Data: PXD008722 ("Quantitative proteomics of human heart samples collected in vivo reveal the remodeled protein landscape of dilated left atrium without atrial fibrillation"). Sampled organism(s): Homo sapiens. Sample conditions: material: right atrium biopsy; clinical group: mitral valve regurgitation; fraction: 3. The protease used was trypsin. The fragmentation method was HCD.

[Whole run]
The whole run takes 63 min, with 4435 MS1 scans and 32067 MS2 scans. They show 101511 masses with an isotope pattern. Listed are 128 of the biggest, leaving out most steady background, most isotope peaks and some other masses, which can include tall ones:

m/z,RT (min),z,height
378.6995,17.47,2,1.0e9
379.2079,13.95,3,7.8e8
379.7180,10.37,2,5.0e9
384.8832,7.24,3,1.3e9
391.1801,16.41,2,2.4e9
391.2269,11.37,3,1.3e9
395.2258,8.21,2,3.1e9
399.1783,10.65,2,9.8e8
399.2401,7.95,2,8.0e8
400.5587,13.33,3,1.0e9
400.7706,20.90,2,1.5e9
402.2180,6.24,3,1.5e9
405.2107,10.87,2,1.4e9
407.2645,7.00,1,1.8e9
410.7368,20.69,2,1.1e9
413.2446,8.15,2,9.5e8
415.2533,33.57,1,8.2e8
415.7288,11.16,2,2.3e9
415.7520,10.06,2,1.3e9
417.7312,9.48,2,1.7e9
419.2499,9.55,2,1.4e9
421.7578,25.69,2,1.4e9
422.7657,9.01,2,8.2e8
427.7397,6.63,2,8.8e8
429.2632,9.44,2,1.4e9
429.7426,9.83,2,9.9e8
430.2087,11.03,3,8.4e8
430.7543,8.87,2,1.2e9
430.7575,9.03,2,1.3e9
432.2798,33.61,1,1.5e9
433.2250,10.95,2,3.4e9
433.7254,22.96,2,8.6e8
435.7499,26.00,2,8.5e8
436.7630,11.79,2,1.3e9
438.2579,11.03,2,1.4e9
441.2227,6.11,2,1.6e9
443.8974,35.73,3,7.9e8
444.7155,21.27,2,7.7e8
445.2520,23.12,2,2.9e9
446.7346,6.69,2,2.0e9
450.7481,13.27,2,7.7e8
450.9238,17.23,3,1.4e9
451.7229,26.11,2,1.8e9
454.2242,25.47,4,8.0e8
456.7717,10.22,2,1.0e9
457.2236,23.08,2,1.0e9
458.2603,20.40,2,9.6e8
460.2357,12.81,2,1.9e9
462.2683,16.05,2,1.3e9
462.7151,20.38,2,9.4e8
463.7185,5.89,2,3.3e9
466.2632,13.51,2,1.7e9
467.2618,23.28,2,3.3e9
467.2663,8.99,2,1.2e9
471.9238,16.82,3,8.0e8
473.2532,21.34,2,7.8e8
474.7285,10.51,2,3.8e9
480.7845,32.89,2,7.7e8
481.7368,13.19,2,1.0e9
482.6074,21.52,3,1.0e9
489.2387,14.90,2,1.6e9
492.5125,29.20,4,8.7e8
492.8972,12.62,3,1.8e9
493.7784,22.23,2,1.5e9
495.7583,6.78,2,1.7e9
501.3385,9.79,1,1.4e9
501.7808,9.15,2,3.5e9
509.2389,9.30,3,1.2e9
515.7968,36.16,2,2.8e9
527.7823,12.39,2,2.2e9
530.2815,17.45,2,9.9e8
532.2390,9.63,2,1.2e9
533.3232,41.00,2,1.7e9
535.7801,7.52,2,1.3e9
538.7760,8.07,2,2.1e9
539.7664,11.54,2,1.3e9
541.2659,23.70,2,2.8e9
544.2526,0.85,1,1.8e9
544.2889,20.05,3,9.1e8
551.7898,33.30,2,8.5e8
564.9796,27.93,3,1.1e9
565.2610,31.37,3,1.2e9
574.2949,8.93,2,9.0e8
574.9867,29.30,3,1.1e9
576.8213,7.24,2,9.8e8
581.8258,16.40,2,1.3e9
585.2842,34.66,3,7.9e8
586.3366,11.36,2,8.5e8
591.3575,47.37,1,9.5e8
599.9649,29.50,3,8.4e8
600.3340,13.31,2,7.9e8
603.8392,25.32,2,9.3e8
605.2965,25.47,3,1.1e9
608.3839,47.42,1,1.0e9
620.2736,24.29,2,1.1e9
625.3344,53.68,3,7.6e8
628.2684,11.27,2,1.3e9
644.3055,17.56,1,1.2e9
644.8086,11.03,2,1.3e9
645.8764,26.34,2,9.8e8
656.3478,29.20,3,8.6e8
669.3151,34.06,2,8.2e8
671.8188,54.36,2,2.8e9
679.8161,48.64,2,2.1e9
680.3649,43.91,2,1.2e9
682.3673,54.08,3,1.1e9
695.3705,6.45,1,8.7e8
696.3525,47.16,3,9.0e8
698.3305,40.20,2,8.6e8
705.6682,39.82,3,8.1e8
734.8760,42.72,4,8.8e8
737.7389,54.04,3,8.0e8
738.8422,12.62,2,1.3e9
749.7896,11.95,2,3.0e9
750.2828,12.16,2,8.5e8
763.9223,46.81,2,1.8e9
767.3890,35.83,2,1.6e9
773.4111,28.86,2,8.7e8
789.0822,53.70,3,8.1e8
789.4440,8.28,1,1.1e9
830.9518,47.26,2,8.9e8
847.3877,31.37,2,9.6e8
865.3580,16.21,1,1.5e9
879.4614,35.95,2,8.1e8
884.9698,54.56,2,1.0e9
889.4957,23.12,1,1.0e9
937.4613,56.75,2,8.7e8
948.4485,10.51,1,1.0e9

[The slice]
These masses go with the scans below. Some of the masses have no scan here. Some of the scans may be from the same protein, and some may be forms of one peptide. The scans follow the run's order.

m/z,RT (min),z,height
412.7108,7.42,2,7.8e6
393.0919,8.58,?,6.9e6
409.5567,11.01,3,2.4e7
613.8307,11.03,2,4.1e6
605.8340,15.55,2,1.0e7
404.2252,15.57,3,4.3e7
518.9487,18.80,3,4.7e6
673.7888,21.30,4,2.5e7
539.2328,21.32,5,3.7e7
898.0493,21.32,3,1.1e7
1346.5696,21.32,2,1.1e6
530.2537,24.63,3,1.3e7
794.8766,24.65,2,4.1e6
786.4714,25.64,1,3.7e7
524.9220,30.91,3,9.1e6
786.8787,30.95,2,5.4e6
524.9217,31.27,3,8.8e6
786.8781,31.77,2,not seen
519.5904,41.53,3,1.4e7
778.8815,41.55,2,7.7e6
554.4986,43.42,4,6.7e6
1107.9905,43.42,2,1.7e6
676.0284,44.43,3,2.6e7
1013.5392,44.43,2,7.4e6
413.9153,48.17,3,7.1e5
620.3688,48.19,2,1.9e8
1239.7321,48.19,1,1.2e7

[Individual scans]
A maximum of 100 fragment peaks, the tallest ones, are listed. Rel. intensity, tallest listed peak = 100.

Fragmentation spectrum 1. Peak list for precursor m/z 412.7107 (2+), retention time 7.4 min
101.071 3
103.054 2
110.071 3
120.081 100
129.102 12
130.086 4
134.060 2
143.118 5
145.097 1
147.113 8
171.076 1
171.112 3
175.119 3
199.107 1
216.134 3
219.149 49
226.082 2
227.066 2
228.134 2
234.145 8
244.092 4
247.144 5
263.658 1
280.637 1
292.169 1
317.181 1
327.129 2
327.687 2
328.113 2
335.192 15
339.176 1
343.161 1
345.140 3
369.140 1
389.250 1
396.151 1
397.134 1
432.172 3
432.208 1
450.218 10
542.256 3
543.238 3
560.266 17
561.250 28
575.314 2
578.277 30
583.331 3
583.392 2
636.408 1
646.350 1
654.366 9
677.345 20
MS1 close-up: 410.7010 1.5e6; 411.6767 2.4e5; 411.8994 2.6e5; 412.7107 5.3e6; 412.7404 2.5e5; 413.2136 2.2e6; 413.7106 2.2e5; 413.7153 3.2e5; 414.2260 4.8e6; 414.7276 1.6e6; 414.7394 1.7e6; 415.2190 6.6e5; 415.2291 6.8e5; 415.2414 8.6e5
Peaks accounted for:
| m/z | ion |
|---|---|
| 101.07 | Imm-Q |
| 120.08 | Imm-F |
| 129.10 | y_1-H2O |
| 130.09 | y_1-NH3 |
| 147.11 | y_1 |
| 216.13 | y_2-H2O |
| 219.15 | a_2 |
| 228.13 | internal VQ |
| 234.15 | y_2 |
| 244.09 | internal QD |
| 247.14 | b_2 |
| 280.64 | y_5-H2O++ |
| 317.18 | y_3-H2O |
| 327.13 | internal QDT-H2O |
| 335.19 | y_3 |
| 339.18 | y_6++ |
| 343.16 | internal VQD |
| 345.14 | internal QDT |
| 432.17 | internal QDTS |
| 432.21 | y_4-H2O |
| 450.22 | y_4 |
| 560.27 | y_5-H2O |
| 561.25 | y_5-NH3 |
| 578.28 | y_5 |
| 677.35 | y_6 |
Plausible peptides: {"FVQDTSK": 0.99}
From: Tensin-1 (TNS1, Q9HBL0) (or a close relative)

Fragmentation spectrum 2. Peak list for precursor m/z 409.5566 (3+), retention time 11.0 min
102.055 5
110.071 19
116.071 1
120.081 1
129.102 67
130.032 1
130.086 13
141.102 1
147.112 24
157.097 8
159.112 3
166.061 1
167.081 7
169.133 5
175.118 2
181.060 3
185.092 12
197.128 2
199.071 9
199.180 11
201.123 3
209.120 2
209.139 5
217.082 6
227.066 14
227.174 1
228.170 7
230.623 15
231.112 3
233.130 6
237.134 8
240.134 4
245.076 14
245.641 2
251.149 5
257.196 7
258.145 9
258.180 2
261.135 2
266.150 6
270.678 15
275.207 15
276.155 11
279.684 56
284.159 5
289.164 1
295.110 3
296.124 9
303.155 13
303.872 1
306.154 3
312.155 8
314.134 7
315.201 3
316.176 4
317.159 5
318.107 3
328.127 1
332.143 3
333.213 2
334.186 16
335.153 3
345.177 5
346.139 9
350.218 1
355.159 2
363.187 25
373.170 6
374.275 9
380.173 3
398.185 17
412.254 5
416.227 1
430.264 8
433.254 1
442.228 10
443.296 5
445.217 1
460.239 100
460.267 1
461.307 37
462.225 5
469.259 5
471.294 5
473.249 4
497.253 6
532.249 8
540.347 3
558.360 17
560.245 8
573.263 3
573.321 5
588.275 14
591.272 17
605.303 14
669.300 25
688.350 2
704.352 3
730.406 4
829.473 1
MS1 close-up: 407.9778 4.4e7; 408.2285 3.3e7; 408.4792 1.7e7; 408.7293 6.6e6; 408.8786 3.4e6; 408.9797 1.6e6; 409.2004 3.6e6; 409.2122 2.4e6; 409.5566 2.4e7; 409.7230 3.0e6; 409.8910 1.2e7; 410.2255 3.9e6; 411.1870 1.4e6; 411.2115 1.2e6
Peaks accounted for:
| m/z | ion |
|---|---|
| 110.07 | Imm-H |
| 129.10 | y_1-H2O |
| 130.09 | y_1-NH3 |
| 147.11 | y_1 |
| 197.13 | b_2-CH4SO |
| 233.13 | a_2 |
| 257.20 | y_2-H2O |
| 258.18 | y_2-NH3 |
| 266.15 | internal PSV-H2O |
| 270.68 | y_5-H2O++ |
| 275.21 | y_2 |
| 279.68 | y_5++ |
| 284.16 | internal PSV |
| 315.20 | internal SVK |
| 334.19 | b_3-CH4SO |
| 335.15 | b_6++ |
| 350.22 | internal LHV |
| 374.28 | y_3 |
| 380.17 | b_3-H2O |
| 398.19 | b_3 |
| 412.25 | internal PSVK |
| 433.25 | b_4-CH4SO |
| 443.30 | y_4-H2O |
| 461.31 | y_4 |
| 469.26 | a_4 |
| 497.25 | b_4 |
| 540.35 | y_5-H2O |
| 558.36 | y_5 |
| 605.30 | b_6-CH4SO |
| 669.30 | b_6 |
| 730.41 | y_7 |
| 829.47 | y_8 |
Plausible peptides: {"M(+15.99)LHVGDPSVKK": 0.99}
From: Plakophilin-2 (PKP2, Q99959)

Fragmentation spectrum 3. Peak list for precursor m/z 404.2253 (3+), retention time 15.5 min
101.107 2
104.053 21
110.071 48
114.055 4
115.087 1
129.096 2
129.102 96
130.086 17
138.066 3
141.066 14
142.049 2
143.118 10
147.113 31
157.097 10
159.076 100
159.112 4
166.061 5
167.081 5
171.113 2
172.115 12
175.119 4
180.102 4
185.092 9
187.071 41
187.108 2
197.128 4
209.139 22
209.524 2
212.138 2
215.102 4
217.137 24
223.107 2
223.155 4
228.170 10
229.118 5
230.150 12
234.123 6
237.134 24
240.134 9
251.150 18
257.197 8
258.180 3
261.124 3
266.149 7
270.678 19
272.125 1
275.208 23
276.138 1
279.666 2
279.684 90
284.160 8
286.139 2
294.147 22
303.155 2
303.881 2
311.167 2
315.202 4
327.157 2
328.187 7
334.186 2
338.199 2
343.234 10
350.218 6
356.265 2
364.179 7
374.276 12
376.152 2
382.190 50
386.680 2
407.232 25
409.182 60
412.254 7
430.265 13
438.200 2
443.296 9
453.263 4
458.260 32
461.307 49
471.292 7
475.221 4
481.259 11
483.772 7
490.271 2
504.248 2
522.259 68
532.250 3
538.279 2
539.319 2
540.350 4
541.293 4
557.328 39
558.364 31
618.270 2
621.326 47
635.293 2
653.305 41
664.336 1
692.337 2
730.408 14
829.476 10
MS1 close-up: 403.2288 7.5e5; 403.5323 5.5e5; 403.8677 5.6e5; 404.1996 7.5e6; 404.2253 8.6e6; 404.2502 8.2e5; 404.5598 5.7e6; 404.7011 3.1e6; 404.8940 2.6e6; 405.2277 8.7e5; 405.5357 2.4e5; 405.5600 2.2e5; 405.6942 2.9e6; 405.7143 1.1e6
Relative to scan 2, this peptide measures about 15.99 Da lighter. Recurring here: scan 2's y_1, y_2, y_3, y_4, y_5, y_5++, y_7 and y_8. Shifted by that mass, divided by the ion's charge: that scan's b_3 to 382.19, b_4 to 481.26, b_6 to 653.31, b_6++ to 327.16.
Peaks accounted for:
| m/z | ion |
|---|---|
| 101.11 | Imm-K |
| 104.05 | Imm-M |
| 110.07 | Imm-H |
| 129.10 | y_1-H2O |
| 130.09 | y_1-NH3 |
| 147.11 | y_1 |
| 217.14 | a_2 |
| 257.20 | y_2-H2O |
| 258.18 | y_2-NH3 |
| 266.15 | internal PSV-H2O |
| 270.68 | y_5-H2O++ |
| 272.13 | internal VGD |
| 275.21 | y_2 |
| 279.68 | y_5++ |
| 284.16 | internal PSV |
| 315.20 | internal SVK |
| 327.16 | b_6++ |
| 350.22 | internal LHV |
| 356.27 | y_3-H2O |
| 364.18 | b_3-H2O |
| 374.28 | y_3 |
| 382.19 | b_3 |
| 409.18 | internal HVGD |
| 412.25 | internal PSVK |
| 443.30 | y_4-H2O |
| 453.26 | a_4 |
| 461.31 | y_4 |
| 481.26 | b_4 |
| 483.77 | y_9++ |
| 538.28 | b_5 |
| 540.35 | y_5-H2O |
| 558.36 | y_5 |
| 635.29 | b_6-H2O |
| 653.31 | b_6 |
| 730.41 | y_7 |
| 829.48 | y_8 |
Plausible peptides: {"MLHVGDPSVKK": 0.99}
From: Plakophilin-2 (PKP2, Q99959)

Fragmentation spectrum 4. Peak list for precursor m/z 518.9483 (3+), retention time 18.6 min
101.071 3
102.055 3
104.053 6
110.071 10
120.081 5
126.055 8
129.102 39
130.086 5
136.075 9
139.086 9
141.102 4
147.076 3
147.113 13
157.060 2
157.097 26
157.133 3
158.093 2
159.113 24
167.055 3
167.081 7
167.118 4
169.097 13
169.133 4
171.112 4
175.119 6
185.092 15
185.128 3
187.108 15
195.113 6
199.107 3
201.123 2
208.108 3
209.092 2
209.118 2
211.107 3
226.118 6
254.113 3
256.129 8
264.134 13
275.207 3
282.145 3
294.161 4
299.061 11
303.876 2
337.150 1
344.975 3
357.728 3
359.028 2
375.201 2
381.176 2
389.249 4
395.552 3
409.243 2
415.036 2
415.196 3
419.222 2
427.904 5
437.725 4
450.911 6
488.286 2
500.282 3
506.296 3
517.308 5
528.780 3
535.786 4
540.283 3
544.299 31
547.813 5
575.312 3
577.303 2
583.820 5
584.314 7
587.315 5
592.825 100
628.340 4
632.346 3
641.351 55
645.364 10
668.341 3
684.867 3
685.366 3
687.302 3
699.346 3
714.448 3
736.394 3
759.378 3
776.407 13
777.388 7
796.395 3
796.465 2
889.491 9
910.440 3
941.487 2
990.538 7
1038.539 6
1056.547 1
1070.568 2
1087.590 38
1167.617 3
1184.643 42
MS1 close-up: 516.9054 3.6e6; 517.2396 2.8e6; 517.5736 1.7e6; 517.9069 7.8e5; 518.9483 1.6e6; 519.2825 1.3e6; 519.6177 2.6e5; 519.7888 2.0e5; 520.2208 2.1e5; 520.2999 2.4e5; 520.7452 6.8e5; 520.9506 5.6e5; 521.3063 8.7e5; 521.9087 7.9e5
Peaks accounted for:
| m/z | ion |
|---|---|
| 101.07 | Imm-Q |
| 104.05 | Imm-M |
| 129.10 | y_1-H2O |
| 130.09 | y_1-NH3 |
| 147.11 | y_1 |
| 157.10 | internal SP-CO |
| 159.11 | a_2 |
| 167.08 | internal SP-H2O |
| 167.12 | internal PP-CO |
| 169.10 | b_2-H2O |
| 171.11 | internal PT-CO |
| 185.09 | internal SP |
| 187.11 | b_2 |
| 195.11 | internal PP |
| 199.11 | internal PT |
| 256.13 | b_3-H2O |
| 264.13 | internal SPP-H2O |
| 275.21 | y_2 |
| 282.15 | internal SPP |
| 389.25 | y_3 |
| 409.24 | internal PPTI |
| 427.90 | y_11+++ |
| 500.28 | y_4-NH3 |
| 506.30 | internal PPPTI |
| 517.31 | y_4 |
| 535.79 | y_9-NH3++ |
| 540.28 | internal PPTIM |
| 544.30 | y_9++ |
| 583.82 | y_10-H2O++ |
| 584.31 | y_10-NH3++ |
| 592.83 | y_10++ |
| 628.34 | y_5-NH3 |
| 632.35 | y_11-H2O++ |
| 641.35 | y_11++ |
| 645.36 | y_5 |
| 668.34 | internal PPTIMQ |
| 684.87 | y_12++ |
| 685.37 | y_12++ isotope |
| 699.35 | internal PTIMQQ |
| 759.38 | y_6-NH3 |
| 776.41 | y_6 |
| 889.49 | y_7 |
| 990.54 | y_8 |
| 1070.57 | y_9-NH3 |
| 1087.59 | y_9 |
| 1167.62 | y_10-NH3 |
| 1184.64 | y_10 |
Plausible peptides: {"VSSPPPTIMQQNKK": 0.99}
From: Tensin-1 (TNS1, Q9HBL0)

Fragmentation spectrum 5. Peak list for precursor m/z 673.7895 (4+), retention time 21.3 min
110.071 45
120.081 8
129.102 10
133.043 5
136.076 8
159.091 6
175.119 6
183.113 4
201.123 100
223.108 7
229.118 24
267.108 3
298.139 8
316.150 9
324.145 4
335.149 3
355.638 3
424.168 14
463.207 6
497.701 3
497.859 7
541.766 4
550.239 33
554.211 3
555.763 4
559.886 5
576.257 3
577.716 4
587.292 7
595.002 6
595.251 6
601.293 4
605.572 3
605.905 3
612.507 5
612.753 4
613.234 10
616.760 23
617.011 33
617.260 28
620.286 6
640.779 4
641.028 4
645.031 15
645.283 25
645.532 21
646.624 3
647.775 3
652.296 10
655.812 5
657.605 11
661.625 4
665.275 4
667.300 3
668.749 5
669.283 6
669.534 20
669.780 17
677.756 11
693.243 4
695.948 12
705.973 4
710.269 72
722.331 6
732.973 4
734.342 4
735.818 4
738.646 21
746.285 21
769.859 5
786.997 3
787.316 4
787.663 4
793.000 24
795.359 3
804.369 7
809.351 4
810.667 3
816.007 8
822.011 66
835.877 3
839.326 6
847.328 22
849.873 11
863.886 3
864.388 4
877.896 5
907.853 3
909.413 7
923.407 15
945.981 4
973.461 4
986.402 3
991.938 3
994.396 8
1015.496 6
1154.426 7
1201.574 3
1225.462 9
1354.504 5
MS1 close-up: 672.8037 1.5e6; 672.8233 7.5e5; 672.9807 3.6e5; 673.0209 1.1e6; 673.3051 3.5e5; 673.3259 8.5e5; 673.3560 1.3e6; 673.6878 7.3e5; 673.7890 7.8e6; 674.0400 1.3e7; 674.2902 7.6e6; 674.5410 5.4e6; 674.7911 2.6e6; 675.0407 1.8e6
Peaks accounted for:
| m/z | ion |
|---|---|
| 110.07 | Imm-H |
| 120.08 | Imm-F |
| 133.04 | Imm-C(cam) |
| 136.08 | Imm-Y |
| 159.09 | Imm-W |
| 175.12 | y_1 |
| 201.12 | a_2 |
| 229.12 | b_2 |
| 267.11 | y_4-NH3++ |
| 298.14 | b_3-H2O |
| 316.15 | b_3 |
| 324.15 | internal HW |
| 335.15 | y_2 |
| 355.64 | y_5++ |
| 424.17 | y_6++ |
| 463.21 | y_3 |
| 497.70 | y_7++ |
| 497.86 | y_11+++ |
| 550.24 | y_4 |
| 559.89 | y_12+++ |
| 577.72 | y_8++ |
| 595.00 | y_17++++ |
| 595.25 | y_17++++ isotope |
| 601.29 | b_9++ |
| 605.57 | y_13+++ |
| 605.91 | y_13+++ isotope |
| 613.23 | y_9++ |
| 616.76 | y_18++++ |
| 617.01 | y_18++++ isotope |
| 617.26 | y_18++++ 2nd isotope |
| 645.03 | y_19++++ |
| 645.28 | y_19++++ isotope |
| 645.53 | y_19++++ 2nd isotope |
| 657.61 | y_14+++ |
| 661.63 | b_15+++ |
| 668.75 | y_10-H2O++ |
| 669.28 | prec-H2O++++ |
| 669.53 | prec-NH3++++ |
| 669.78 | prec-NH3++++ isotope |
| 677.76 | y_10++ |
| 693.24 | y_5-NH3 |
| 695.95 | y_15+++ |
| 710.27 | y_5 |
| 722.33 | b_6 |
| 734.34 | b_11++ |
| 738.65 | y_16+++ |
| 746.29 | y_11++ |
| 769.86 | b_12++ |
| 793.00 | y_17+++ |
| 822.01 | y_18+++ |
| 839.33 | y_12++ |
| 847.33 | y_6 |
| 849.87 | b_13++ |
| 907.85 | y_13++ |
| 923.41 | b_14++ |
| 991.94 | b_15++ |
| 994.40 | y_7 |
| 1015.50 | b_8 |
| 1154.43 | y_8 |
| 1201.57 | b_9 |
| 1225.46 | y_9 |
| 1354.50 | y_10 |
Plausible peptides: {"DLSYKDRHWHEAC(+57.02)FHC(+57.02)SQC(+57.02)R": 0.99}
From: Four and a half LIM domains protein 2 (FHL2, Q14192)

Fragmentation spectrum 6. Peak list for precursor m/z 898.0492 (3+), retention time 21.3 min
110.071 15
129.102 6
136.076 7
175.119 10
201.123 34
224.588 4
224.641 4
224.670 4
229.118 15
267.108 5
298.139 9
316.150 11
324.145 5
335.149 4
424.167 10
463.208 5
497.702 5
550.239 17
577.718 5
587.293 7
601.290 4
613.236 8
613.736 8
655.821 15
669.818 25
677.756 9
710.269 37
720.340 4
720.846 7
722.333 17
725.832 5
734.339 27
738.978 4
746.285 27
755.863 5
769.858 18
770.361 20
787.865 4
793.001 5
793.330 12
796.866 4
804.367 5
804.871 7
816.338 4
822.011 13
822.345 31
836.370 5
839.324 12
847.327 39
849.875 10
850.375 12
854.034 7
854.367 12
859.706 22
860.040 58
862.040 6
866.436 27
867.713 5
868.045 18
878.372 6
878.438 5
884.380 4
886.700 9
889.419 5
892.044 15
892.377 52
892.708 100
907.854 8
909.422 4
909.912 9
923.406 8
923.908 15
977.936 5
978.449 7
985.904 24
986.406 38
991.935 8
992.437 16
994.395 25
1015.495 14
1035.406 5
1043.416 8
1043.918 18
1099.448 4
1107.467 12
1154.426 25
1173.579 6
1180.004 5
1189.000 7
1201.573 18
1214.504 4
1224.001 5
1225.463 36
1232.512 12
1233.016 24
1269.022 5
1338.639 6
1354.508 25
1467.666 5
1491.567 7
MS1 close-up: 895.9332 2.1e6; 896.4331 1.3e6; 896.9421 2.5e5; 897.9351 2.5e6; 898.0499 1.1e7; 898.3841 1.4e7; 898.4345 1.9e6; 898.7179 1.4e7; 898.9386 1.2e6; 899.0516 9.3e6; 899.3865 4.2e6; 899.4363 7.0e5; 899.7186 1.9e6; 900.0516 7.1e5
The same neutral mass as scan 5, at another charge and at about the same time. The peaks in common include that scan's y_9++, y_10, y_10++, y_11++, y_12++, y_13++, y_17+++ and y_18+++.
Peaks accounted for:
| m/z | ion |
|---|---|
| 110.07 | Imm-H |
| 136.08 | Imm-Y |
| 175.12 | y_1 |
| 201.12 | a_2 |
| 229.12 | b_2 |
| 267.11 | y_4-NH3++ |
| 298.14 | b_3-H2O |
| 316.15 | b_3 |
| 324.15 | internal HW |
| 335.15 | y_2 |
| 424.17 | y_6++ |
| 463.21 | y_3 |
| 497.70 | y_7++ |
| 550.24 | y_4 |
| 577.72 | y_8++ |
| 601.29 | b_9++ |
| 613.24 | y_9++ |
| 613.74 | y_9++ isotope |
| 669.82 | b_10++ |
| 677.76 | y_10++ |
| 710.27 | y_5 |
| 722.33 | b_6 |
| 725.83 | b_11-NH3++ |
| 734.34 | b_11++ |
| 746.29 | y_11++ |
| 769.86 | b_12++ |
| 770.36 | b_12++ isotope |
| 793.00 | y_17+++ |
| 793.33 | y_17+++ isotope |
| 822.01 | y_18+++ |
| 822.35 | y_18+++ isotope |
| 839.32 | y_12++ |
| 847.33 | y_6 |
| 849.88 | b_13++ |
| 850.38 | b_13++ isotope |
| 859.71 | y_19+++ |
| 860.04 | y_19+++ isotope |
| 878.44 | b_7 |
| 892.04 | prec-H2O+++ |
| 892.38 | prec-NH3+++ |
| 892.71 | prec-NH3+++ isotope |
| 907.85 | y_13++ |
| 923.41 | b_14++ |
| 923.91 | b_14++ isotope |
| 985.90 | y_14++ |
| 986.41 | y_14++ isotope |
| 991.94 | b_15++ |
| 992.44 | b_15++ isotope |
| 994.40 | y_7 |
| 1015.50 | b_8 |
| 1043.42 | y_15++ |
| 1043.92 | y_15++ isotope |
| 1107.47 | y_16++ |
| 1154.43 | y_8 |
| 1173.58 | a_9 |
| 1189.00 | y_17++ |
| 1201.57 | b_9 |
| 1224.00 | y_18-NH3++ |
| 1225.46 | y_9 |
| 1232.51 | y_18++ |
| 1233.02 | y_18++ isotope |
| 1338.64 | b_10 |
| 1354.51 | y_10 |
| 1467.67 | b_11 |
| 1491.57 | y_11 |
Plausible peptides: {"DLSYKDRHWHEAC(+57.02)FHC(+57.02)SQC(+57.02)R": 0.99}
From: Four and a half LIM domains protein 2 (FHL2, Q14192)

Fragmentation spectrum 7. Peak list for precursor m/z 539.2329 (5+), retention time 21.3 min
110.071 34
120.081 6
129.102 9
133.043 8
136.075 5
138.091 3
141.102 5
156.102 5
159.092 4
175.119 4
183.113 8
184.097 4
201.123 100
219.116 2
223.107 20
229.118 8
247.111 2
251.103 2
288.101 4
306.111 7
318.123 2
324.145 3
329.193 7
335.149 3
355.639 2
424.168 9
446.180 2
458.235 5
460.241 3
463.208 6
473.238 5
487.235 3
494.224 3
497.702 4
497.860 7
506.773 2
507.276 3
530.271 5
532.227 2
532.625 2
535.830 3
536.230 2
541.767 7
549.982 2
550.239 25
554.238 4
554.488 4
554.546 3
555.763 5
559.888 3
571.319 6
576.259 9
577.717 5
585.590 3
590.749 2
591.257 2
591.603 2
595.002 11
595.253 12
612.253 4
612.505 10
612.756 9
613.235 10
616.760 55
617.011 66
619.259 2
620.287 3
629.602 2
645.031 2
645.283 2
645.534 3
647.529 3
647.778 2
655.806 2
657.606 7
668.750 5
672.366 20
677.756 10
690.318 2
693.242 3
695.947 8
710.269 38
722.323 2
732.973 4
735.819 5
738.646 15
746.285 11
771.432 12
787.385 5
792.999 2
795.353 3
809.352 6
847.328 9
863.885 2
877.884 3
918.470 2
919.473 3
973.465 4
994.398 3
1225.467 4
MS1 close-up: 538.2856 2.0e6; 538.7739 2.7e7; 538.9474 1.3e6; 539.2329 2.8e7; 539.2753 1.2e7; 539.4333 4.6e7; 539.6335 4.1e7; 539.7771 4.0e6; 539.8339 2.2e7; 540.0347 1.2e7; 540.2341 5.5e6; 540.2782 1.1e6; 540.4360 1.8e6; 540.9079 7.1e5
The same neutral mass as scan 5, at another charge and at about the same time. Shared peaks include that scan's y_10++, y_11++, y_11+++, y_12+++, y_14+++, y_15+++, y_16+++ and y_17+++.
Peaks accounted for:
| m/z | ion |
|---|---|
| 110.07 | Imm-H |
| 120.08 | Imm-F |
| 133.04 | Imm-C(cam) |
| 136.08 | Imm-Y |
| 159.09 | Imm-W |
| 175.12 | y_1 |
| 201.12 | a_2 |
| 223.11 | internal SY-CO |
| 229.12 | b_2 |
| 251.10 | internal SY |
| 318.12 | y_2-NH3 |
| 324.15 | internal HW |
| 335.15 | y_2 |
| 355.64 | y_5++ |
| 424.17 | y_6++ |
| 446.18 | y_3-NH3 |
| 463.21 | y_3 |
| 494.22 | internal SYKD |
| 497.70 | y_7++ |
| 497.86 | y_11+++ |
| 532.23 | y_4-H2O |
| 535.83 | prec-NH3^5 |
| 550.24 | y_4 |
| 559.89 | y_12+++ |
| 577.72 | y_8++ |
| 613.24 | y_9++ |
| 657.61 | y_14+++ |
| 668.75 | y_10-H2O++ |
| 677.76 | y_10++ |
| 693.24 | y_5-NH3 |
| 695.95 | y_15+++ |
| 710.27 | y_5 |
| 738.65 | y_16+++ |
| 746.29 | y_11++ |
| 793.00 | y_17+++ |
| 847.33 | y_6 |
| 994.40 | y_7 |
| 1225.47 | y_9 |
Plausible peptides: {"DLSYKDRHWHEAC(+57.02)FHC(+57.02)SQC(+57.02)R": 0.99}
From: Four and a half LIM domains protein 2 (FHL2, Q14192)

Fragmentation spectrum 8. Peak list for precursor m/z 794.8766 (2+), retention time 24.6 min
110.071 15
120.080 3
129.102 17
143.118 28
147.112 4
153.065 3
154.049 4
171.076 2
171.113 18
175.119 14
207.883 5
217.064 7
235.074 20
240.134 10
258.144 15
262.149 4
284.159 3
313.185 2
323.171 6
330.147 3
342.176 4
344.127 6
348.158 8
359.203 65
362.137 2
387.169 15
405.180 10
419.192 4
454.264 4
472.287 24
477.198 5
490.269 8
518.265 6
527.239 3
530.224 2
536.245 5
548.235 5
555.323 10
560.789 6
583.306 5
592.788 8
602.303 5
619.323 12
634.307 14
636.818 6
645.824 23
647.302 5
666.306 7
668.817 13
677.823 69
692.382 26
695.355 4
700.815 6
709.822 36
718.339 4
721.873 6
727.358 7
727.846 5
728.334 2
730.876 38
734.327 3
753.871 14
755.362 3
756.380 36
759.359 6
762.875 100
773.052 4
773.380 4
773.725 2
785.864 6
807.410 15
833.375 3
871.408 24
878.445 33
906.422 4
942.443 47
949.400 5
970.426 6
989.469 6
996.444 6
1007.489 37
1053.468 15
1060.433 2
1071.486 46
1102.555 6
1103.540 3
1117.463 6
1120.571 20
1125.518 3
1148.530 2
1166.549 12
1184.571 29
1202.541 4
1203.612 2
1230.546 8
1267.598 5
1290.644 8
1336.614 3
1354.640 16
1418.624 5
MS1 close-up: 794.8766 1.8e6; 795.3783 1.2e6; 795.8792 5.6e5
Peaks accounted for:
| m/z | ion |
|---|---|
| 110.07 | Imm-H |
| 143.12 | a_2 |
| 171.11 | b_2 |
| 175.12 | y_1 |
| 217.06 | internal SM(+15.99)-H2O |
| 235.07 | internal SM(+15.99) |
| 240.13 | b_3-H2O |
| 258.14 | b_3 |
| 262.15 | y_2 |
| 330.15 | internal SM(+15.99)L-H2O |
| 342.18 | y_3-NH3 |
| 348.16 | internal SM(+15.99)L |
| 359.20 | y_3 |
| 387.17 | b_4-H2O |
| 405.18 | b_4 |
| 454.26 | b_5-CH4SO |
| 472.29 | y_4 |
| 477.20 | internal SM(+15.99)LE |
| 490.27 | a_5 |
| 518.27 | b_5 |
| 527.24 | y_9-H2O++ |
| 536.25 | y_9++ |
| 555.32 | y_5-CH4SO |
| 560.79 | y_10-CH4SO++ |
| 583.31 | b_6-CH4SO |
| 592.79 | y_10++ |
| 619.32 | y_5 |
| 634.31 | y_11-CH4SO++ |
| 647.30 | b_6 |
| 666.31 | y_11++ |
| 677.82 | y_12-CH4SO++ |
| 692.38 | y_6-CH4SO |
| 700.82 | y_12-H2O++ |
| 709.82 | y_12++ |
| 718.34 | b_7 |
| 727.36 | y_13-CH4SO++ |
| 756.38 | y_6 |
| 759.36 | y_13++ |
| 762.88 | prec-CH4SO++ |
| 785.86 | prec-H2O++ |
| 807.41 | y_7-CH4SO |
| 833.38 | b_8 |
| 871.41 | y_7 |
| 878.45 | y_8-CH4SO |
| 942.44 | y_8 |
| 970.43 | b_9 |
| 1007.49 | y_9-CH4SO |
| 1053.47 | y_9-H2O |
| 1071.49 | y_9 |
| 1117.46 | b_10 |
| 1120.57 | y_10-CH4SO |
| 1166.55 | y_10-H2O |
| 1184.57 | y_10 |
| 1230.55 | b_11 |
| 1354.64 | y_12-CH4SO |
Plausible peptides: {"AVSM(+15.99)LEADHM(+15.99)LPSR": 0.99}
From: Plakophilin-2 (PKP2, Q99959)

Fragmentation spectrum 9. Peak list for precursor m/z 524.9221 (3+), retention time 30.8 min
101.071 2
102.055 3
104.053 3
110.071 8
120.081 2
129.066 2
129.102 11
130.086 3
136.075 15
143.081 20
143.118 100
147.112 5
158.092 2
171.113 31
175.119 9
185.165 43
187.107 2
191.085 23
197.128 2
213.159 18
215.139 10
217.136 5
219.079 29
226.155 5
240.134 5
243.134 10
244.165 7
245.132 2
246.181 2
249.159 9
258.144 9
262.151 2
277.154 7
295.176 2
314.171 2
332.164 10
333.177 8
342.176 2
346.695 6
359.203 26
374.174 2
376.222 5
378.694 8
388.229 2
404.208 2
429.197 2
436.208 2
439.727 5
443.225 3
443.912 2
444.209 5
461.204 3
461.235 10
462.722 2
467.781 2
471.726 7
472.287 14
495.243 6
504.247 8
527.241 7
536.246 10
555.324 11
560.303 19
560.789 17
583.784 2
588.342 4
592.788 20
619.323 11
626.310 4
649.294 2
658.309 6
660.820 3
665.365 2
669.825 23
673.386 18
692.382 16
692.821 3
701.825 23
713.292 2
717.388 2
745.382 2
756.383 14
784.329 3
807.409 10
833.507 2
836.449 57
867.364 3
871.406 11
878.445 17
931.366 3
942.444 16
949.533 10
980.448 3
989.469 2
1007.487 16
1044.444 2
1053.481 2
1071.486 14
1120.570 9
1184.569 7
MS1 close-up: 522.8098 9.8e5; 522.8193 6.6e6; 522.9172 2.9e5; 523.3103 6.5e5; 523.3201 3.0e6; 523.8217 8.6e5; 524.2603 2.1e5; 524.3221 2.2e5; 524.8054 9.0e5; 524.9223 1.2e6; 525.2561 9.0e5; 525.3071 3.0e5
Compared with scan 8, the neutral mass is about 15.99 Da lighter. Shared peaks include that scan's y_5, y_6, y_7, y_8, y_9, y_9++, y_10 and y_10++. Shifted by that mass, divided by the ion's charge: that scan's y_11++ to 658.31, y_12++ to 701.83.
Peaks accounted for:
| m/z | ion |
|---|---|
| 102.06 | Imm-E |
| 104.05 | Imm-M |
| 110.07 | Imm-H |
| 143.12 | a_2 |
| 158.09 | y_1-NH3 |
| 171.11 | b_2 |
| 175.12 | y_1 |
| 240.13 | b_3-H2O |
| 258.14 | b_3 |
| 262.15 | y_2 |
| 314.17 | internal LEA |
| 332.16 | internal SML |
| 342.18 | y_3-NH3 |
| 346.70 | y_6-CH4SO++ |
| 359.20 | y_3 |
| 374.17 | internal MLE |
| 378.69 | y_6++ |
| 404.21 | y_7-CH4SO++ |
| 429.20 | internal LEAD |
| 436.21 | y_7++ |
| 439.73 | y_8-CH4SO++ |
| 461.20 | internal SMLE |
| 462.72 | y_8-H2O++ |
| 471.73 | y_8++ |
| 472.29 | y_4 |
| 504.25 | y_9-CH4SO++ |
| 527.24 | y_9-H2O++ |
| 536.25 | y_9++ |
| 555.32 | y_5-CH4SO |
| 560.79 | y_10-CH4SO++ |
| 583.78 | y_10-H2O++ |
| 592.79 | y_10++ |
| 619.32 | y_5 |
| 626.31 | y_11-CH4SO++ |
| 658.31 | y_11++ |
| 669.83 | y_12-CH4SO++ |
| 692.38 | y_6-CH4SO |
| 692.82 | y_12-H2O++ |
| 701.83 | y_12++ |
| 756.38 | y_6 |
| 807.41 | y_7-CH4SO |
| 871.41 | y_7 |
| 878.45 | y_8-CH4SO |
| 942.44 | y_8 |
| 1007.49 | y_9-CH4SO |
| 1053.48 | y_9-H2O |
| 1071.49 | y_9 |
| 1120.57 | y_10-CH4SO |
| 1184.57 | y_10 |
Plausible peptides: {"AVSMLEADHM(+15.99)LPSR": 0.99}
From: Plakophilin-2 (PKP2, Q99959)

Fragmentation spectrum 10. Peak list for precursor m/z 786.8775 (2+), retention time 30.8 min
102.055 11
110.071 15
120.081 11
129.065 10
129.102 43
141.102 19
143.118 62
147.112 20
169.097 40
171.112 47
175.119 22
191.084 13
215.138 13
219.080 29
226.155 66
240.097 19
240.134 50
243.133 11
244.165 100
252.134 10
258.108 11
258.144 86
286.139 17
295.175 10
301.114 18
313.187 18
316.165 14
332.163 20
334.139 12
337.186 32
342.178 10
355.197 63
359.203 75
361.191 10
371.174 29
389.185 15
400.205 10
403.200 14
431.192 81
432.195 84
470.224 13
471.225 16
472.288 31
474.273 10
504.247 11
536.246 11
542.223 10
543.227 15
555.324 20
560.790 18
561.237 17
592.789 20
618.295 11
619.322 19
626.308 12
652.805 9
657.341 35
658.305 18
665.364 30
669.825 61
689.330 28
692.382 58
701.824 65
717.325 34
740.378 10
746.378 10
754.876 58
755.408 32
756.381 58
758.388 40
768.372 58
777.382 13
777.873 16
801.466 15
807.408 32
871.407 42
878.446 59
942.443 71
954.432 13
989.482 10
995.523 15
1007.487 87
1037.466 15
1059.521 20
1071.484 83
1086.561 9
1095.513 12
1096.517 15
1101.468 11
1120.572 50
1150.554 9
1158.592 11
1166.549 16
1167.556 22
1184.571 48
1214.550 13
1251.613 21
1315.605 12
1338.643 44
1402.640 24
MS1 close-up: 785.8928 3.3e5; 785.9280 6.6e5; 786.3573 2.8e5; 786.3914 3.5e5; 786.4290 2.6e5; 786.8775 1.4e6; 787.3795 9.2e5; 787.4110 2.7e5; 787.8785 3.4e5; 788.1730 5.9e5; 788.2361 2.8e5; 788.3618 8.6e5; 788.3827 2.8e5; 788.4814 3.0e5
The same neutral mass as scan 9, in a different charge state and at about the same time. Shared peaks include scan 9's y_7, y_8, y_9, y_9++, y_10, y_10++, y_11++ and y_12++.
Peaks accounted for:
| m/z | ion |
|---|---|
| 102.06 | Imm-E |
| 110.07 | Imm-H |
| 143.12 | a_2 |
| 171.11 | b_2 |
| 175.12 | y_1 |
| 240.13 | b_3-H2O |
| 258.14 | b_3 |
| 332.16 | internal SML |
| 342.18 | y_3-NH3 |
| 359.20 | y_3 |
| 361.19 | a_4 |
| 371.17 | b_4-H2O |
| 389.19 | b_4 |
| 472.29 | y_4 |
| 504.25 | y_9-CH4SO++ |
| 536.25 | y_9++ |
| 555.32 | y_5-CH4SO |
| 560.79 | y_10-CH4SO++ |
| 592.79 | y_10++ |
| 619.32 | y_5 |
| 626.31 | y_11-CH4SO++ |
| 658.31 | y_11++ |
| 669.83 | y_12-CH4SO++ |
| 692.38 | y_6-CH4SO |
| 701.82 | y_12++ |
| 754.88 | prec-CH4SO++ |
| 756.38 | y_6 |
| 777.87 | prec-H2O++ |
| 807.41 | y_7-CH4SO |
| 871.41 | y_7 |
| 878.45 | y_8-CH4SO |
| 942.44 | y_8 |
| 954.43 | b_9 |
| 1007.49 | y_9-CH4SO |
| 1037.47 | b_10-CH4SO |
| 1071.48 | y_9 |
| 1101.47 | b_10 |
| 1120.57 | y_10-CH4SO |
| 1150.55 | b_11-CH4SO |
| 1166.55 | y_10-H2O |
| 1167.56 | y_10-H2O isotope |
| 1184.57 | y_10 |
| 1214.55 | b_11 |
| 1251.61 | y_11-CH4SO |
| 1315.61 | y_11 |
| 1338.64 | y_12-CH4SO |
| 1402.64 | y_12 |
Plausible peptides: {"AVSMLEADHM(+15.99)LPSR": 0.99}
From: Plakophilin-2 (PKP2, Q99959)

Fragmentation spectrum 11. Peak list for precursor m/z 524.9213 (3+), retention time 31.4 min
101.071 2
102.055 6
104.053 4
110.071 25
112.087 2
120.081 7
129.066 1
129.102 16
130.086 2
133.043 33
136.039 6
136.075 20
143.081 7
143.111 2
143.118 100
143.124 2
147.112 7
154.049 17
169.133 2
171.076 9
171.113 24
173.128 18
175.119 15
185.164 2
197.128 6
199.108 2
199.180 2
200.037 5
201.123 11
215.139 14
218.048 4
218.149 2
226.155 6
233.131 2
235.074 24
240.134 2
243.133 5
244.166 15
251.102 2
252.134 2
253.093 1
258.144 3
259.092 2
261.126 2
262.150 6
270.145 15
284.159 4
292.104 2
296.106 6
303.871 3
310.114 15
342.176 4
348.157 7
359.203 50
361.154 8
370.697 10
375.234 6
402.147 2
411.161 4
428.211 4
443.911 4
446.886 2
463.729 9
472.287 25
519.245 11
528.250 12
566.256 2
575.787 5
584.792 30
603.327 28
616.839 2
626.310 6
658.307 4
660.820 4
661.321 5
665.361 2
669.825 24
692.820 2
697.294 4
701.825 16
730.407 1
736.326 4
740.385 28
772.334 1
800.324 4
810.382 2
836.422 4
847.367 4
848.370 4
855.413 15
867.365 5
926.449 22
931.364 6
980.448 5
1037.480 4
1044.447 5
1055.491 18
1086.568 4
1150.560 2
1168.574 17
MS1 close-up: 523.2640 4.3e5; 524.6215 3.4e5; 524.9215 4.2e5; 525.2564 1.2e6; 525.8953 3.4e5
Same neutral mass as scan 10, at another charge. A modification may sit on another residue here, which would move the fragments between the two sites. The peaks in common include that scan's b_2, b_3, y_1, y_3, y_4, y_11++ and y_12++.
Peaks accounted for:
| m/z | ion |
|---|---|
| 102.06 | Imm-E |
| 104.05 | Imm-M |
| 110.07 | Imm-H |
| 112.09 | Imm-R-NH3 |
| 143.12 | a_2 |
| 171.11 | b_2 |
| 175.12 | y_1 |
| 215.14 | internal LE-CO |
| 233.13 | internal M(+15.99)L-CO |
| 235.07 | internal SM(+15.99) |
| 240.13 | b_3-H2O |
| 243.13 | internal LE |
| 253.09 | internal DH |
| 258.14 | b_3 |
| 261.13 | internal M(+15.99)L |
| 262.15 | y_2 |
| 342.18 | y_3-NH3 |
| 348.16 | internal SM(+15.99)L |
| 359.20 | y_3 |
| 370.70 | y_6++ |
| 428.21 | y_7++ |
| 463.73 | y_8++ |
| 472.29 | y_4 |
| 519.25 | prec-NH3+++ |
| 528.25 | y_9++ |
| 575.79 | y_10-H2O++ |
| 584.79 | y_10++ |
| 603.33 | y_5 |
| 626.31 | y_11-CH4SO++ |
| 658.31 | y_11++ |
| 669.83 | y_12-CH4SO++ |
| 692.82 | y_12-H2O++ |
| 701.83 | y_12++ |
| 740.39 | y_6 |
| 855.41 | y_7 |
| 926.45 | y_8 |
| 1037.48 | y_9-H2O |
| 1055.49 | y_9 |
| 1150.56 | y_10-H2O |
| 1168.57 | y_10 |
Plausible peptides: {"AVSM(+15.99)LEADHMLPSR": 0.99}
From: Plakophilin-2 (PKP2, Q99959)

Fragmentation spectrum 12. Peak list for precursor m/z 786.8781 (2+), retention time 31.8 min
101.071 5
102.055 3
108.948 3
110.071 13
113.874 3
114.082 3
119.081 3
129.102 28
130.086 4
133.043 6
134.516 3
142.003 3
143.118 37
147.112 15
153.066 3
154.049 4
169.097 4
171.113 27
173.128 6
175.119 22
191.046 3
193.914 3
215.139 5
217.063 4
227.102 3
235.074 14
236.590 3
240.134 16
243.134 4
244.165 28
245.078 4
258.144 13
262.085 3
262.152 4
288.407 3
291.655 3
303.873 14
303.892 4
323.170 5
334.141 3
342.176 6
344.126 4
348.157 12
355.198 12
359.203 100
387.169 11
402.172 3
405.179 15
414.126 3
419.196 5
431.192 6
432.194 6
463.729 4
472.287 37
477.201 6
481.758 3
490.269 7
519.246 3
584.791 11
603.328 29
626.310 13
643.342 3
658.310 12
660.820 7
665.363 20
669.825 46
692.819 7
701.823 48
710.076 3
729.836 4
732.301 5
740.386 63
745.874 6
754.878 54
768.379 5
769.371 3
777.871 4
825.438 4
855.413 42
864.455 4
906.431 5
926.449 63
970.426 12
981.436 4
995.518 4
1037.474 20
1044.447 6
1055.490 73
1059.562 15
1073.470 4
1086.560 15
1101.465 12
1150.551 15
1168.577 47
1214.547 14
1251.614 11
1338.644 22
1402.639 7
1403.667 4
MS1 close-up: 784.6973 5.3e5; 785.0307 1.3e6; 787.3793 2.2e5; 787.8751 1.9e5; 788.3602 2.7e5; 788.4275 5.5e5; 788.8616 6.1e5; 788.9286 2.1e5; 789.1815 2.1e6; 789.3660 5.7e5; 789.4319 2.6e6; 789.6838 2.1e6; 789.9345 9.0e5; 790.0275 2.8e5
Same neutral mass as scan 11, at another charge and at about the same time. Recurring here: that scan's y_7, y_8, y_8++, y_9, y_10, y_10++, y_11++ and y_12++.
Peaks accounted for:
| m/z | ion |
|---|---|
| 102.06 | Imm-E |
| 110.07 | Imm-H |
| 143.12 | a_2 |
| 171.11 | b_2 |
| 175.12 | y_1 |
| 215.14 | internal LE-CO |
| 217.06 | internal SM(+15.99)-H2O |
| 235.07 | internal SM(+15.99) |
| 240.13 | b_3-H2O |
| 243.13 | internal LE |
| 258.14 | b_3 |
| 262.15 | y_2 |
| 334.14 | internal VSM(+15.99) |
| 342.18 | y_3-NH3 |
| 348.16 | internal SM(+15.99)L |
| 359.20 | y_3 |
| 387.17 | b_4-H2O |
| 405.18 | b_4 |
| 463.73 | y_8++ |
| 472.29 | y_4 |
| 477.20 | internal SM(+15.99)LE |
| 519.25 | y_9-H2O++ |
| 584.79 | y_10++ |
| 603.33 | y_5 |
| 626.31 | y_11-CH4SO++ |
| 658.31 | y_11++ |
| 669.83 | y_12-CH4SO++ |
| 692.82 | y_12-H2O++ |
| 701.82 | y_12++ |
| 740.39 | y_6 |
| 754.88 | prec-CH4SO++ |
| 769.37 | b_8-CH4SO |
| 777.87 | prec-H2O++ |
| 855.41 | y_7 |
| 906.43 | b_9-CH4SO |
| 926.45 | y_8 |
| 970.43 | b_9 |
| 1037.47 | y_9-H2O |
| 1055.49 | y_9 |
| 1073.47 | a_10 |
| 1101.47 | b_10 |
| 1150.55 | b_11-CH4SO |
| 1168.58 | y_10 |
| 1214.55 | b_11 |
| 1251.61 | y_11-CH4SO |
| 1338.64 | y_12-CH4SO |
| 1402.64 | y_12 |
Plausible peptides: {"AVSM(+15.99)LEADHMLPSR": 0.99}
From: Plakophilin-2 (PKP2, Q99959)

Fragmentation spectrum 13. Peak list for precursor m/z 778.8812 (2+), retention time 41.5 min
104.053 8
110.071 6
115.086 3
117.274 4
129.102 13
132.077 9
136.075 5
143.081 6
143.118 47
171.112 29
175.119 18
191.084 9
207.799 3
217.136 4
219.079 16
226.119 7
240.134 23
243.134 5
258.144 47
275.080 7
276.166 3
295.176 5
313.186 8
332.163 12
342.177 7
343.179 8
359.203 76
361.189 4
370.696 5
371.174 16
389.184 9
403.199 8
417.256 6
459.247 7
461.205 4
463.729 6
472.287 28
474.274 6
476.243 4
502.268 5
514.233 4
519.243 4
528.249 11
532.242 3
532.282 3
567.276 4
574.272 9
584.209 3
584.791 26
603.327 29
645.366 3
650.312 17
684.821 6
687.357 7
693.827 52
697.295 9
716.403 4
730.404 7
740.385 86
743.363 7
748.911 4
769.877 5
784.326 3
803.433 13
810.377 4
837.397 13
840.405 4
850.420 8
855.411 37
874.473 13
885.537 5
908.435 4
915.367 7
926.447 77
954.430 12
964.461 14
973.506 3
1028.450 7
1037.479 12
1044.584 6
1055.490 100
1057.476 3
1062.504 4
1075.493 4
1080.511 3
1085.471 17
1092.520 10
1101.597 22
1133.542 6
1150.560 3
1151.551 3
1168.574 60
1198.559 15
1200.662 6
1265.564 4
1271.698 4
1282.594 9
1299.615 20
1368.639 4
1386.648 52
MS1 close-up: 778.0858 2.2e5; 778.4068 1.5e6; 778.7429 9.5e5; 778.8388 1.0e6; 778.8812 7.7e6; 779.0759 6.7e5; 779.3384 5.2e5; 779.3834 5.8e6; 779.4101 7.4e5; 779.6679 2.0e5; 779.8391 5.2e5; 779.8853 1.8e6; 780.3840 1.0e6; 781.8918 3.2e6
Relative to scan 10, this peptide measures about 15.99 Da lighter. Recurring here: scan 10's b_2, b_3, b_4, b_9, y_1, y_3 and y_4. Shifted by that mass: that scan's b_10 to 1085.47, b_11 to 1198.56, y_5 to 603.33, y_6 to 740.39, y_7 to 855.41.
Peaks accounted for:
| m/z | ion |
|---|---|
| 104.05 | Imm-M |
| 110.07 | Imm-H |
| 143.12 | a_2 |
| 171.11 | b_2 |
| 175.12 | y_1 |
| 191.08 | internal SM-CO |
| 219.08 | internal SM |
| 240.13 | b_3-H2O |
| 243.13 | internal LE |
| 258.14 | b_3 |
| 332.16 | internal SML |
| 342.18 | y_3-NH3 |
| 359.20 | y_3 |
| 361.19 | a_4 |
| 371.17 | b_4-H2O |
| 389.18 | b_4 |
| 461.21 | internal SMLE |
| 463.73 | y_8++ |
| 472.29 | y_4 |
| 474.27 | a_5 |
| 502.27 | b_5 |
| 519.24 | y_9-H2O++ |
| 528.25 | y_9++ |
| 584.79 | y_10++ |
| 603.33 | y_5 |
| 650.31 | y_11++ |
| 684.82 | y_12-H2O++ |
| 693.83 | y_12++ |
| 740.39 | y_6 |
| 743.36 | y_13++ |
| 769.88 | prec-H2O++ |
| 837.40 | y_7-H2O |
| 855.41 | y_7 |
| 908.44 | y_8-H2O |
| 926.45 | y_8 |
| 954.43 | b_9 |
| 1037.48 | y_9-H2O |
| 1055.49 | y_9 |
| 1057.48 | a_10 |
| 1085.47 | b_10 |
| 1150.56 | y_10-H2O |
| 1151.55 | y_10-NH3 |
| 1168.57 | y_10 |
| 1198.56 | b_11 |
| 1282.59 | y_11-NH3 |
| 1299.62 | y_11 |
| 1368.64 | y_12-H2O |
| 1386.65 | y_12 |
Plausible peptides: {"AVSMLEADHMLPSR": 0.99}
From: Plakophilin-2 (PKP2, Q99959)

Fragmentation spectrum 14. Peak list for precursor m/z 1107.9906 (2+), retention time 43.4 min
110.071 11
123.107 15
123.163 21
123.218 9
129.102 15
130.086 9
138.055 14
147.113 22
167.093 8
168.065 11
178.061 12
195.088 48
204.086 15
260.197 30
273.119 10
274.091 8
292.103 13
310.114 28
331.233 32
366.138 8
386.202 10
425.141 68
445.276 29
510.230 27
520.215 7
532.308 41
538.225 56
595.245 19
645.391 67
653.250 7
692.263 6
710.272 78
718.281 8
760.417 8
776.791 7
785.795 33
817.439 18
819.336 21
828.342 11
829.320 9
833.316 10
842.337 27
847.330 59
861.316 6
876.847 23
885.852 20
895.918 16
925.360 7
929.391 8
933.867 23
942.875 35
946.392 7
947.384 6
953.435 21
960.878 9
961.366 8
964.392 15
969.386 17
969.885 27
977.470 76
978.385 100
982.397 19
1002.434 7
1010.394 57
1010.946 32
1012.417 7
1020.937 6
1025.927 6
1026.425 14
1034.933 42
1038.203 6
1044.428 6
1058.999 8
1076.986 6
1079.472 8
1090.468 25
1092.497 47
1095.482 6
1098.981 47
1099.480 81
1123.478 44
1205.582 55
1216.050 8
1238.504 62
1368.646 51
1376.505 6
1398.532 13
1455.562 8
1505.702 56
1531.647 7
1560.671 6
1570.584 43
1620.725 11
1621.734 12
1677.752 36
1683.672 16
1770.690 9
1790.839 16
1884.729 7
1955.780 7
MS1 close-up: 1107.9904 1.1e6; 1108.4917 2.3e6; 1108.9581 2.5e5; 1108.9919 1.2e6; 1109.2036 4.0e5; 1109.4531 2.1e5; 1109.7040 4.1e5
Peaks accounted for:
| m/z | ion |
|---|---|
| 110.07 | Imm-H |
| 129.10 | y_1-H2O |
| 130.09 | y_1-NH3 |
| 147.11 | y_1 |
| 167.09 | a_2 |
| 195.09 | b_2 |
| 260.20 | y_2 |
| 273.12 | internal SNA |
| 292.10 | b_3-H2O |
| 310.11 | b_3 |
| 331.23 | y_3 |
| 386.20 | internal LSNA |
| 425.14 | b_4 |
| 445.28 | y_4 |
| 510.23 | a_5 |
| 520.22 | b_5-H2O |
| 532.31 | y_5 |
| 538.23 | b_5 |
| 595.25 | b_6 |
| 645.39 | y_6 |
| 692.26 | b_7-H2O |
| 710.27 | b_7 |
| 760.42 | y_7 |
| 776.79 | b_14-H2O++ |
| 785.80 | b_14++ |
| 817.44 | y_8 |
| 819.34 | a_8 |
| 829.32 | b_8-H2O |
| 842.34 | b_15++ |
| 847.33 | b_8 |
| 876.85 | b_16-H2O++ |
| 885.85 | b_16++ |
| 895.92 | y_16++ |
| 933.87 | b_17-H2O++ |
| 942.88 | b_17++ |
| 953.44 | y_17++ |
| 969.39 | b_18-H2O++ |
| 969.89 | b_18-NH3++ |
| 977.47 | y_9 |
| 978.39 | b_18++ |
| 982.40 | a_9 |
| 1002.43 | y_18-NH3++ |
| 1010.39 | b_9 |
| 1010.95 | y_18++ |
| 1025.93 | b_19-H2O++ |
| 1026.43 | b_19-NH3++ |
| 1034.93 | b_19++ |
| 1079.47 | y_19++ |
| 1092.50 | y_10 |
| 1095.48 | a_10 |
| 1098.98 | prec-H2O++ |
| 1099.48 | prec-NH3++ |
| 1123.48 | b_10 |
| 1205.58 | y_11 |
| 1238.50 | b_11 |
| 1368.65 | y_12 |
| 1398.53 | b_12 |
| 1455.56 | b_13 |
| 1505.70 | y_13 |
| 1570.58 | b_14 |
| 1620.73 | y_14 |
| 1621.73 | y_14 isotope |
| 1677.75 | y_15 |
| 1683.67 | b_15 |
| 1770.69 | b_16 |
| 1790.84 | y_16 |
| 1884.73 | b_17 |
| 1955.78 | b_18 |
Plausible peptides: {"GHDDLGDHYLDC(+57.02)GDLSNALK": 0.99}
From: COP9 signalosome complex subunit 1 (GPS1, Q13098)

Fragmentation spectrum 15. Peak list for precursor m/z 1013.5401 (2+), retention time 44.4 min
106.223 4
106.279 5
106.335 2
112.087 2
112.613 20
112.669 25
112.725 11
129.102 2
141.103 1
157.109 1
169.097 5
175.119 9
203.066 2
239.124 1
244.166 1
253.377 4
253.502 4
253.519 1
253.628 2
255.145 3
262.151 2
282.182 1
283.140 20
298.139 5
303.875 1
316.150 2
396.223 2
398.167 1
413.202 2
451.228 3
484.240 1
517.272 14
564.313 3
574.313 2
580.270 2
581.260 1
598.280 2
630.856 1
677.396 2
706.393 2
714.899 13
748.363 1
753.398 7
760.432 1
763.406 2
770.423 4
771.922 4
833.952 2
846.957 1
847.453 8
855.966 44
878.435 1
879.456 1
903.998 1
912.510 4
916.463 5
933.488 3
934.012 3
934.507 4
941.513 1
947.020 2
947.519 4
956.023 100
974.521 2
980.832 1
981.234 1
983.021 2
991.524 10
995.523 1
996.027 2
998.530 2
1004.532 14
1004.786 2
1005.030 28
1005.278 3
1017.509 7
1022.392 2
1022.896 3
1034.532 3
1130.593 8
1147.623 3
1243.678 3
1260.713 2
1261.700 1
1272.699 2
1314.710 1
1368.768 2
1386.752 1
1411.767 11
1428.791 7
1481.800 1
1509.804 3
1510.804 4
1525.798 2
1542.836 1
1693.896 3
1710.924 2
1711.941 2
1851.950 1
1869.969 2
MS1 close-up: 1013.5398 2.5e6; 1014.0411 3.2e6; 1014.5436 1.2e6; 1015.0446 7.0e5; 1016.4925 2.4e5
Peaks accounted for:
| m/z | ion |
|---|---|
| 112.09 | Imm-R-NH3 |
| 141.10 | internal PA-CO |
| 157.11 | y_1-H2O |
| 169.10 | internal PA |
| 175.12 | y_1 |
| 203.07 | b_2 |
| 262.15 | y_2 |
| 282.18 | internal IPA |
| 283.14 | internal PAN |
| 298.14 | b_3-H2O |
| 316.15 | b_3 |
| 396.22 | internal IPAN |
| 413.20 | b_4 |
| 451.23 | internal PANPA |
| 484.24 | b_5 |
| 517.27 | y_5 |
| 564.31 | internal PANPAL |
| 574.31 | y_10++ |
| 580.27 | b_6-H2O |
| 581.26 | b_6-NH3 |
| 598.28 | b_6 |
| 630.86 | y_11++ |
| 706.39 | y_13-NH3++ |
| 714.90 | y_13++ |
| 748.36 | b_8-H2O |
| 753.40 | y_7-NH3 |
| 763.41 | y_14-NH3++ |
| 770.42 | y_7 |
| 771.92 | y_14++ |
| 846.96 | y_16-H2O++ |
| 847.45 | y_16-NH3++ |
| 855.97 | y_16++ |
| 879.46 | b_9 |
| 904.00 | y_17-NH3++ |
| 912.51 | y_17++ |
| 916.46 | y_8-NH3 |
| 933.49 | y_8 |
| 947.02 | y_18-H2O++ |
| 947.52 | y_18-NH3++ |
| 956.02 | y_18++ |
| 974.52 | b_10-H2O |
| 1004.53 | prec-H2O++ |
| 1005.03 | prec-NH3++ |
| 1017.51 | y_9-NH3 |
| 1034.53 | y_9 |
| 1130.59 | y_10-NH3 |
| 1147.62 | y_10 |
| 1243.68 | y_11-NH3 |
| 1260.71 | y_11 |
| 1314.71 | y_12-NH3 |
| 1411.77 | y_13-NH3 |
| 1428.79 | y_13 |
| 1481.80 | a_14 |
| 1509.80 | b_14 |
| 1510.80 | b_14 isotope |
| 1525.80 | y_14-NH3 |
| 1542.84 | y_14 |
| 1693.90 | y_16-NH3 |
| 1710.92 | y_16 |
| 1711.94 | y_16 isotope |
| 1851.95 | b_18 |
Plausible peptides: {"DSIPANPALLTYPRPGTSR": 0.99}
From: Plakophilin-2 (PKP2, Q99959)

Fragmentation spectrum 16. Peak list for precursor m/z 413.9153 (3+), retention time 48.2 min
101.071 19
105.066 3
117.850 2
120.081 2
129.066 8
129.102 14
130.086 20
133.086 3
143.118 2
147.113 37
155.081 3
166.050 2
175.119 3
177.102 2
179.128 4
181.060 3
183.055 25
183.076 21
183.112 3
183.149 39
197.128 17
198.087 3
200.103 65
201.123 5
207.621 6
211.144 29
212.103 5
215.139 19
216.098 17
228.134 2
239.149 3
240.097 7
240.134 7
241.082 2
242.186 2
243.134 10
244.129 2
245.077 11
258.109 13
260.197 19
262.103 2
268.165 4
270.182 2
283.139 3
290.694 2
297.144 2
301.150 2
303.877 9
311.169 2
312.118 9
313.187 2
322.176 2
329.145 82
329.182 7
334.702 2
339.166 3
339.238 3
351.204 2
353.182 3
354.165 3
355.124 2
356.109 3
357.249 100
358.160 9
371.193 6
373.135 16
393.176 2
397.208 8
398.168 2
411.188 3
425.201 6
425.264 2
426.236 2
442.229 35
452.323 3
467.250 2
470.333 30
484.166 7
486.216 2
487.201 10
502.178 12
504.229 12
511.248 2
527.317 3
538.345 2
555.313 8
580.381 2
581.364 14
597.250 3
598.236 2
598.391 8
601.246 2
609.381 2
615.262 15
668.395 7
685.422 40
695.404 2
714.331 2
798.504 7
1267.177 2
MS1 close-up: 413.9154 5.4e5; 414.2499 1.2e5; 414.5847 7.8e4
Peaks accounted for:
| m/z | ion |
|---|---|
| 101.07 | Imm-Q |
| 129.10 | y_1-H2O |
| 130.09 | y_1-NH3 |
| 147.11 | y_1 |
| 179.13 | y_3++ |
| 183.08 | b_2-NH3 |
| 183.11 | internal LS-H2O |
| 183.15 | internal LP-CO |
| 198.09 | internal SQ-H2O |
| 200.10 | b_2 |
| 201.12 | internal LS |
| 211.14 | internal LP |
| 215.14 | internal EI-CO |
| 216.10 | internal SQ |
| 240.10 | internal QE-H2O |
| 242.19 | y_2-H2O |
| 243.13 | internal EI |
| 258.11 | internal QE |
| 260.20 | y_2 |
| 301.15 | a_3 |
| 311.17 | internal LSQ-H2O |
| 312.12 | b_3-NH3 |
| 329.15 | b_3 |
| 329.18 | internal LSQ |
| 334.70 | y_6-NH3++ |
| 339.24 | y_3-H2O |
| 353.18 | internal QEI-H2O |
| 357.25 | y_3 |
| 371.19 | internal QEI |
| 425.20 | b_4-NH3 |
| 426.24 | internal SQLP |
| 442.23 | b_4 |
| 452.32 | y_4-H2O |
| 470.33 | y_4 |
| 527.32 | a_5 |
| 555.31 | b_5 |
| 581.36 | y_5-NH3 |
| 598.39 | y_5 |
| 668.40 | y_6-NH3 |
| 685.42 | y_6 |
| 798.50 | y_7 |
Plausible peptides: {"AQEILSQLPIK": 0.99}
From: Glutaredoxin-1 (GLRX, P35754)

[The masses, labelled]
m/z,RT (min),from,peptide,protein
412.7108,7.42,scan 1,FVQDTSK,TNS1 (or a close relative)
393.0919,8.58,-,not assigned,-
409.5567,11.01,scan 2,M(+15.99)LHVGDPSVKK,PKP2
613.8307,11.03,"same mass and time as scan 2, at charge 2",M(+15.99)LHVGDPSVKK,PKP2
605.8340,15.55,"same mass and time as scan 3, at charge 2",MLHVGDPSVKK,PKP2
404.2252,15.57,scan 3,MLHVGDPSVKK,PKP2
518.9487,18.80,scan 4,VSSPPPTIMQQNKK,TNS1
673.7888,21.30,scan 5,DLSYKDRHWHEAC(+57.02)FHC(+57.02)SQC(+57.02)R,FHL2
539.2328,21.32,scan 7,DLSYKDRHWHEAC(+57.02)FHC(+57.02)SQC(+57.02)R,FHL2
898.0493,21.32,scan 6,DLSYKDRHWHEAC(+57.02)FHC(+57.02)SQC(+57.02)R,FHL2
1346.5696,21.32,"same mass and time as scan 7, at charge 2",DLSYKDRHWHEAC(+57.02)FHC(+57.02)SQC(+57.02)R,FHL2
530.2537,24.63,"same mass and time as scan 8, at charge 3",AVSM(+15.99)LEADHM(+15.99)LPSR,PKP2
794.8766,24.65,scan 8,AVSM(+15.99)LEADHM(+15.99)LPSR,PKP2
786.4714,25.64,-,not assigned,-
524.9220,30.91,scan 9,AVSMLEADHM(+15.99)LPSR,PKP2
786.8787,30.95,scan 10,AVSMLEADHM(+15.99)LPSR,PKP2
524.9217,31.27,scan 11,AVSM(+15.99)LEADHMLPSR,PKP2
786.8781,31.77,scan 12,AVSM(+15.99)LEADHMLPSR,PKP2
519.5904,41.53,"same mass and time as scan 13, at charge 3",AVSMLEADHMLPSR,PKP2
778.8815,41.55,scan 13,AVSMLEADHMLPSR,PKP2
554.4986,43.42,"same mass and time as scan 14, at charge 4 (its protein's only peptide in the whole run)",GHDDLGDHYLDC(+57.02)GDLSNALK,GPS1 (rests on one peptide)
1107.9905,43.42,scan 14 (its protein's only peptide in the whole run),GHDDLGDHYLDC(+57.02)GDLSNALK,GPS1 (rests on one peptide)
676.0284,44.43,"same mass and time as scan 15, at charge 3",DSIPANPALLTYPRPGTSR,PKP2
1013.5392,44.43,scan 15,DSIPANPALLTYPRPGTSR,PKP2
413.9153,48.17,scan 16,AQEILSQLPIK,GLRX
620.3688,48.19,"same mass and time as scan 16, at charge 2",AQEILSQLPIK,GLRX
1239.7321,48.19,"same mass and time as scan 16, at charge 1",AQEILSQLPIK,GLRX

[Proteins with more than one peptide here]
- Scans 1 and 4: 2 peptides of Tensin-1 (TNS1, Q9HBL0). These scans cover residues 1559-1565 and 1607-1620 of its 1839 residues. 1 of the peptides could also come from a close relative.
- Scans 2, 3, 8, 9, 10, 11, 12, 13 and 15: 3 peptides of Plakophilin-2 (PKP2, Q99959). These scans cover residues 232-250, 356-369 and 737-747 of its 881 residues.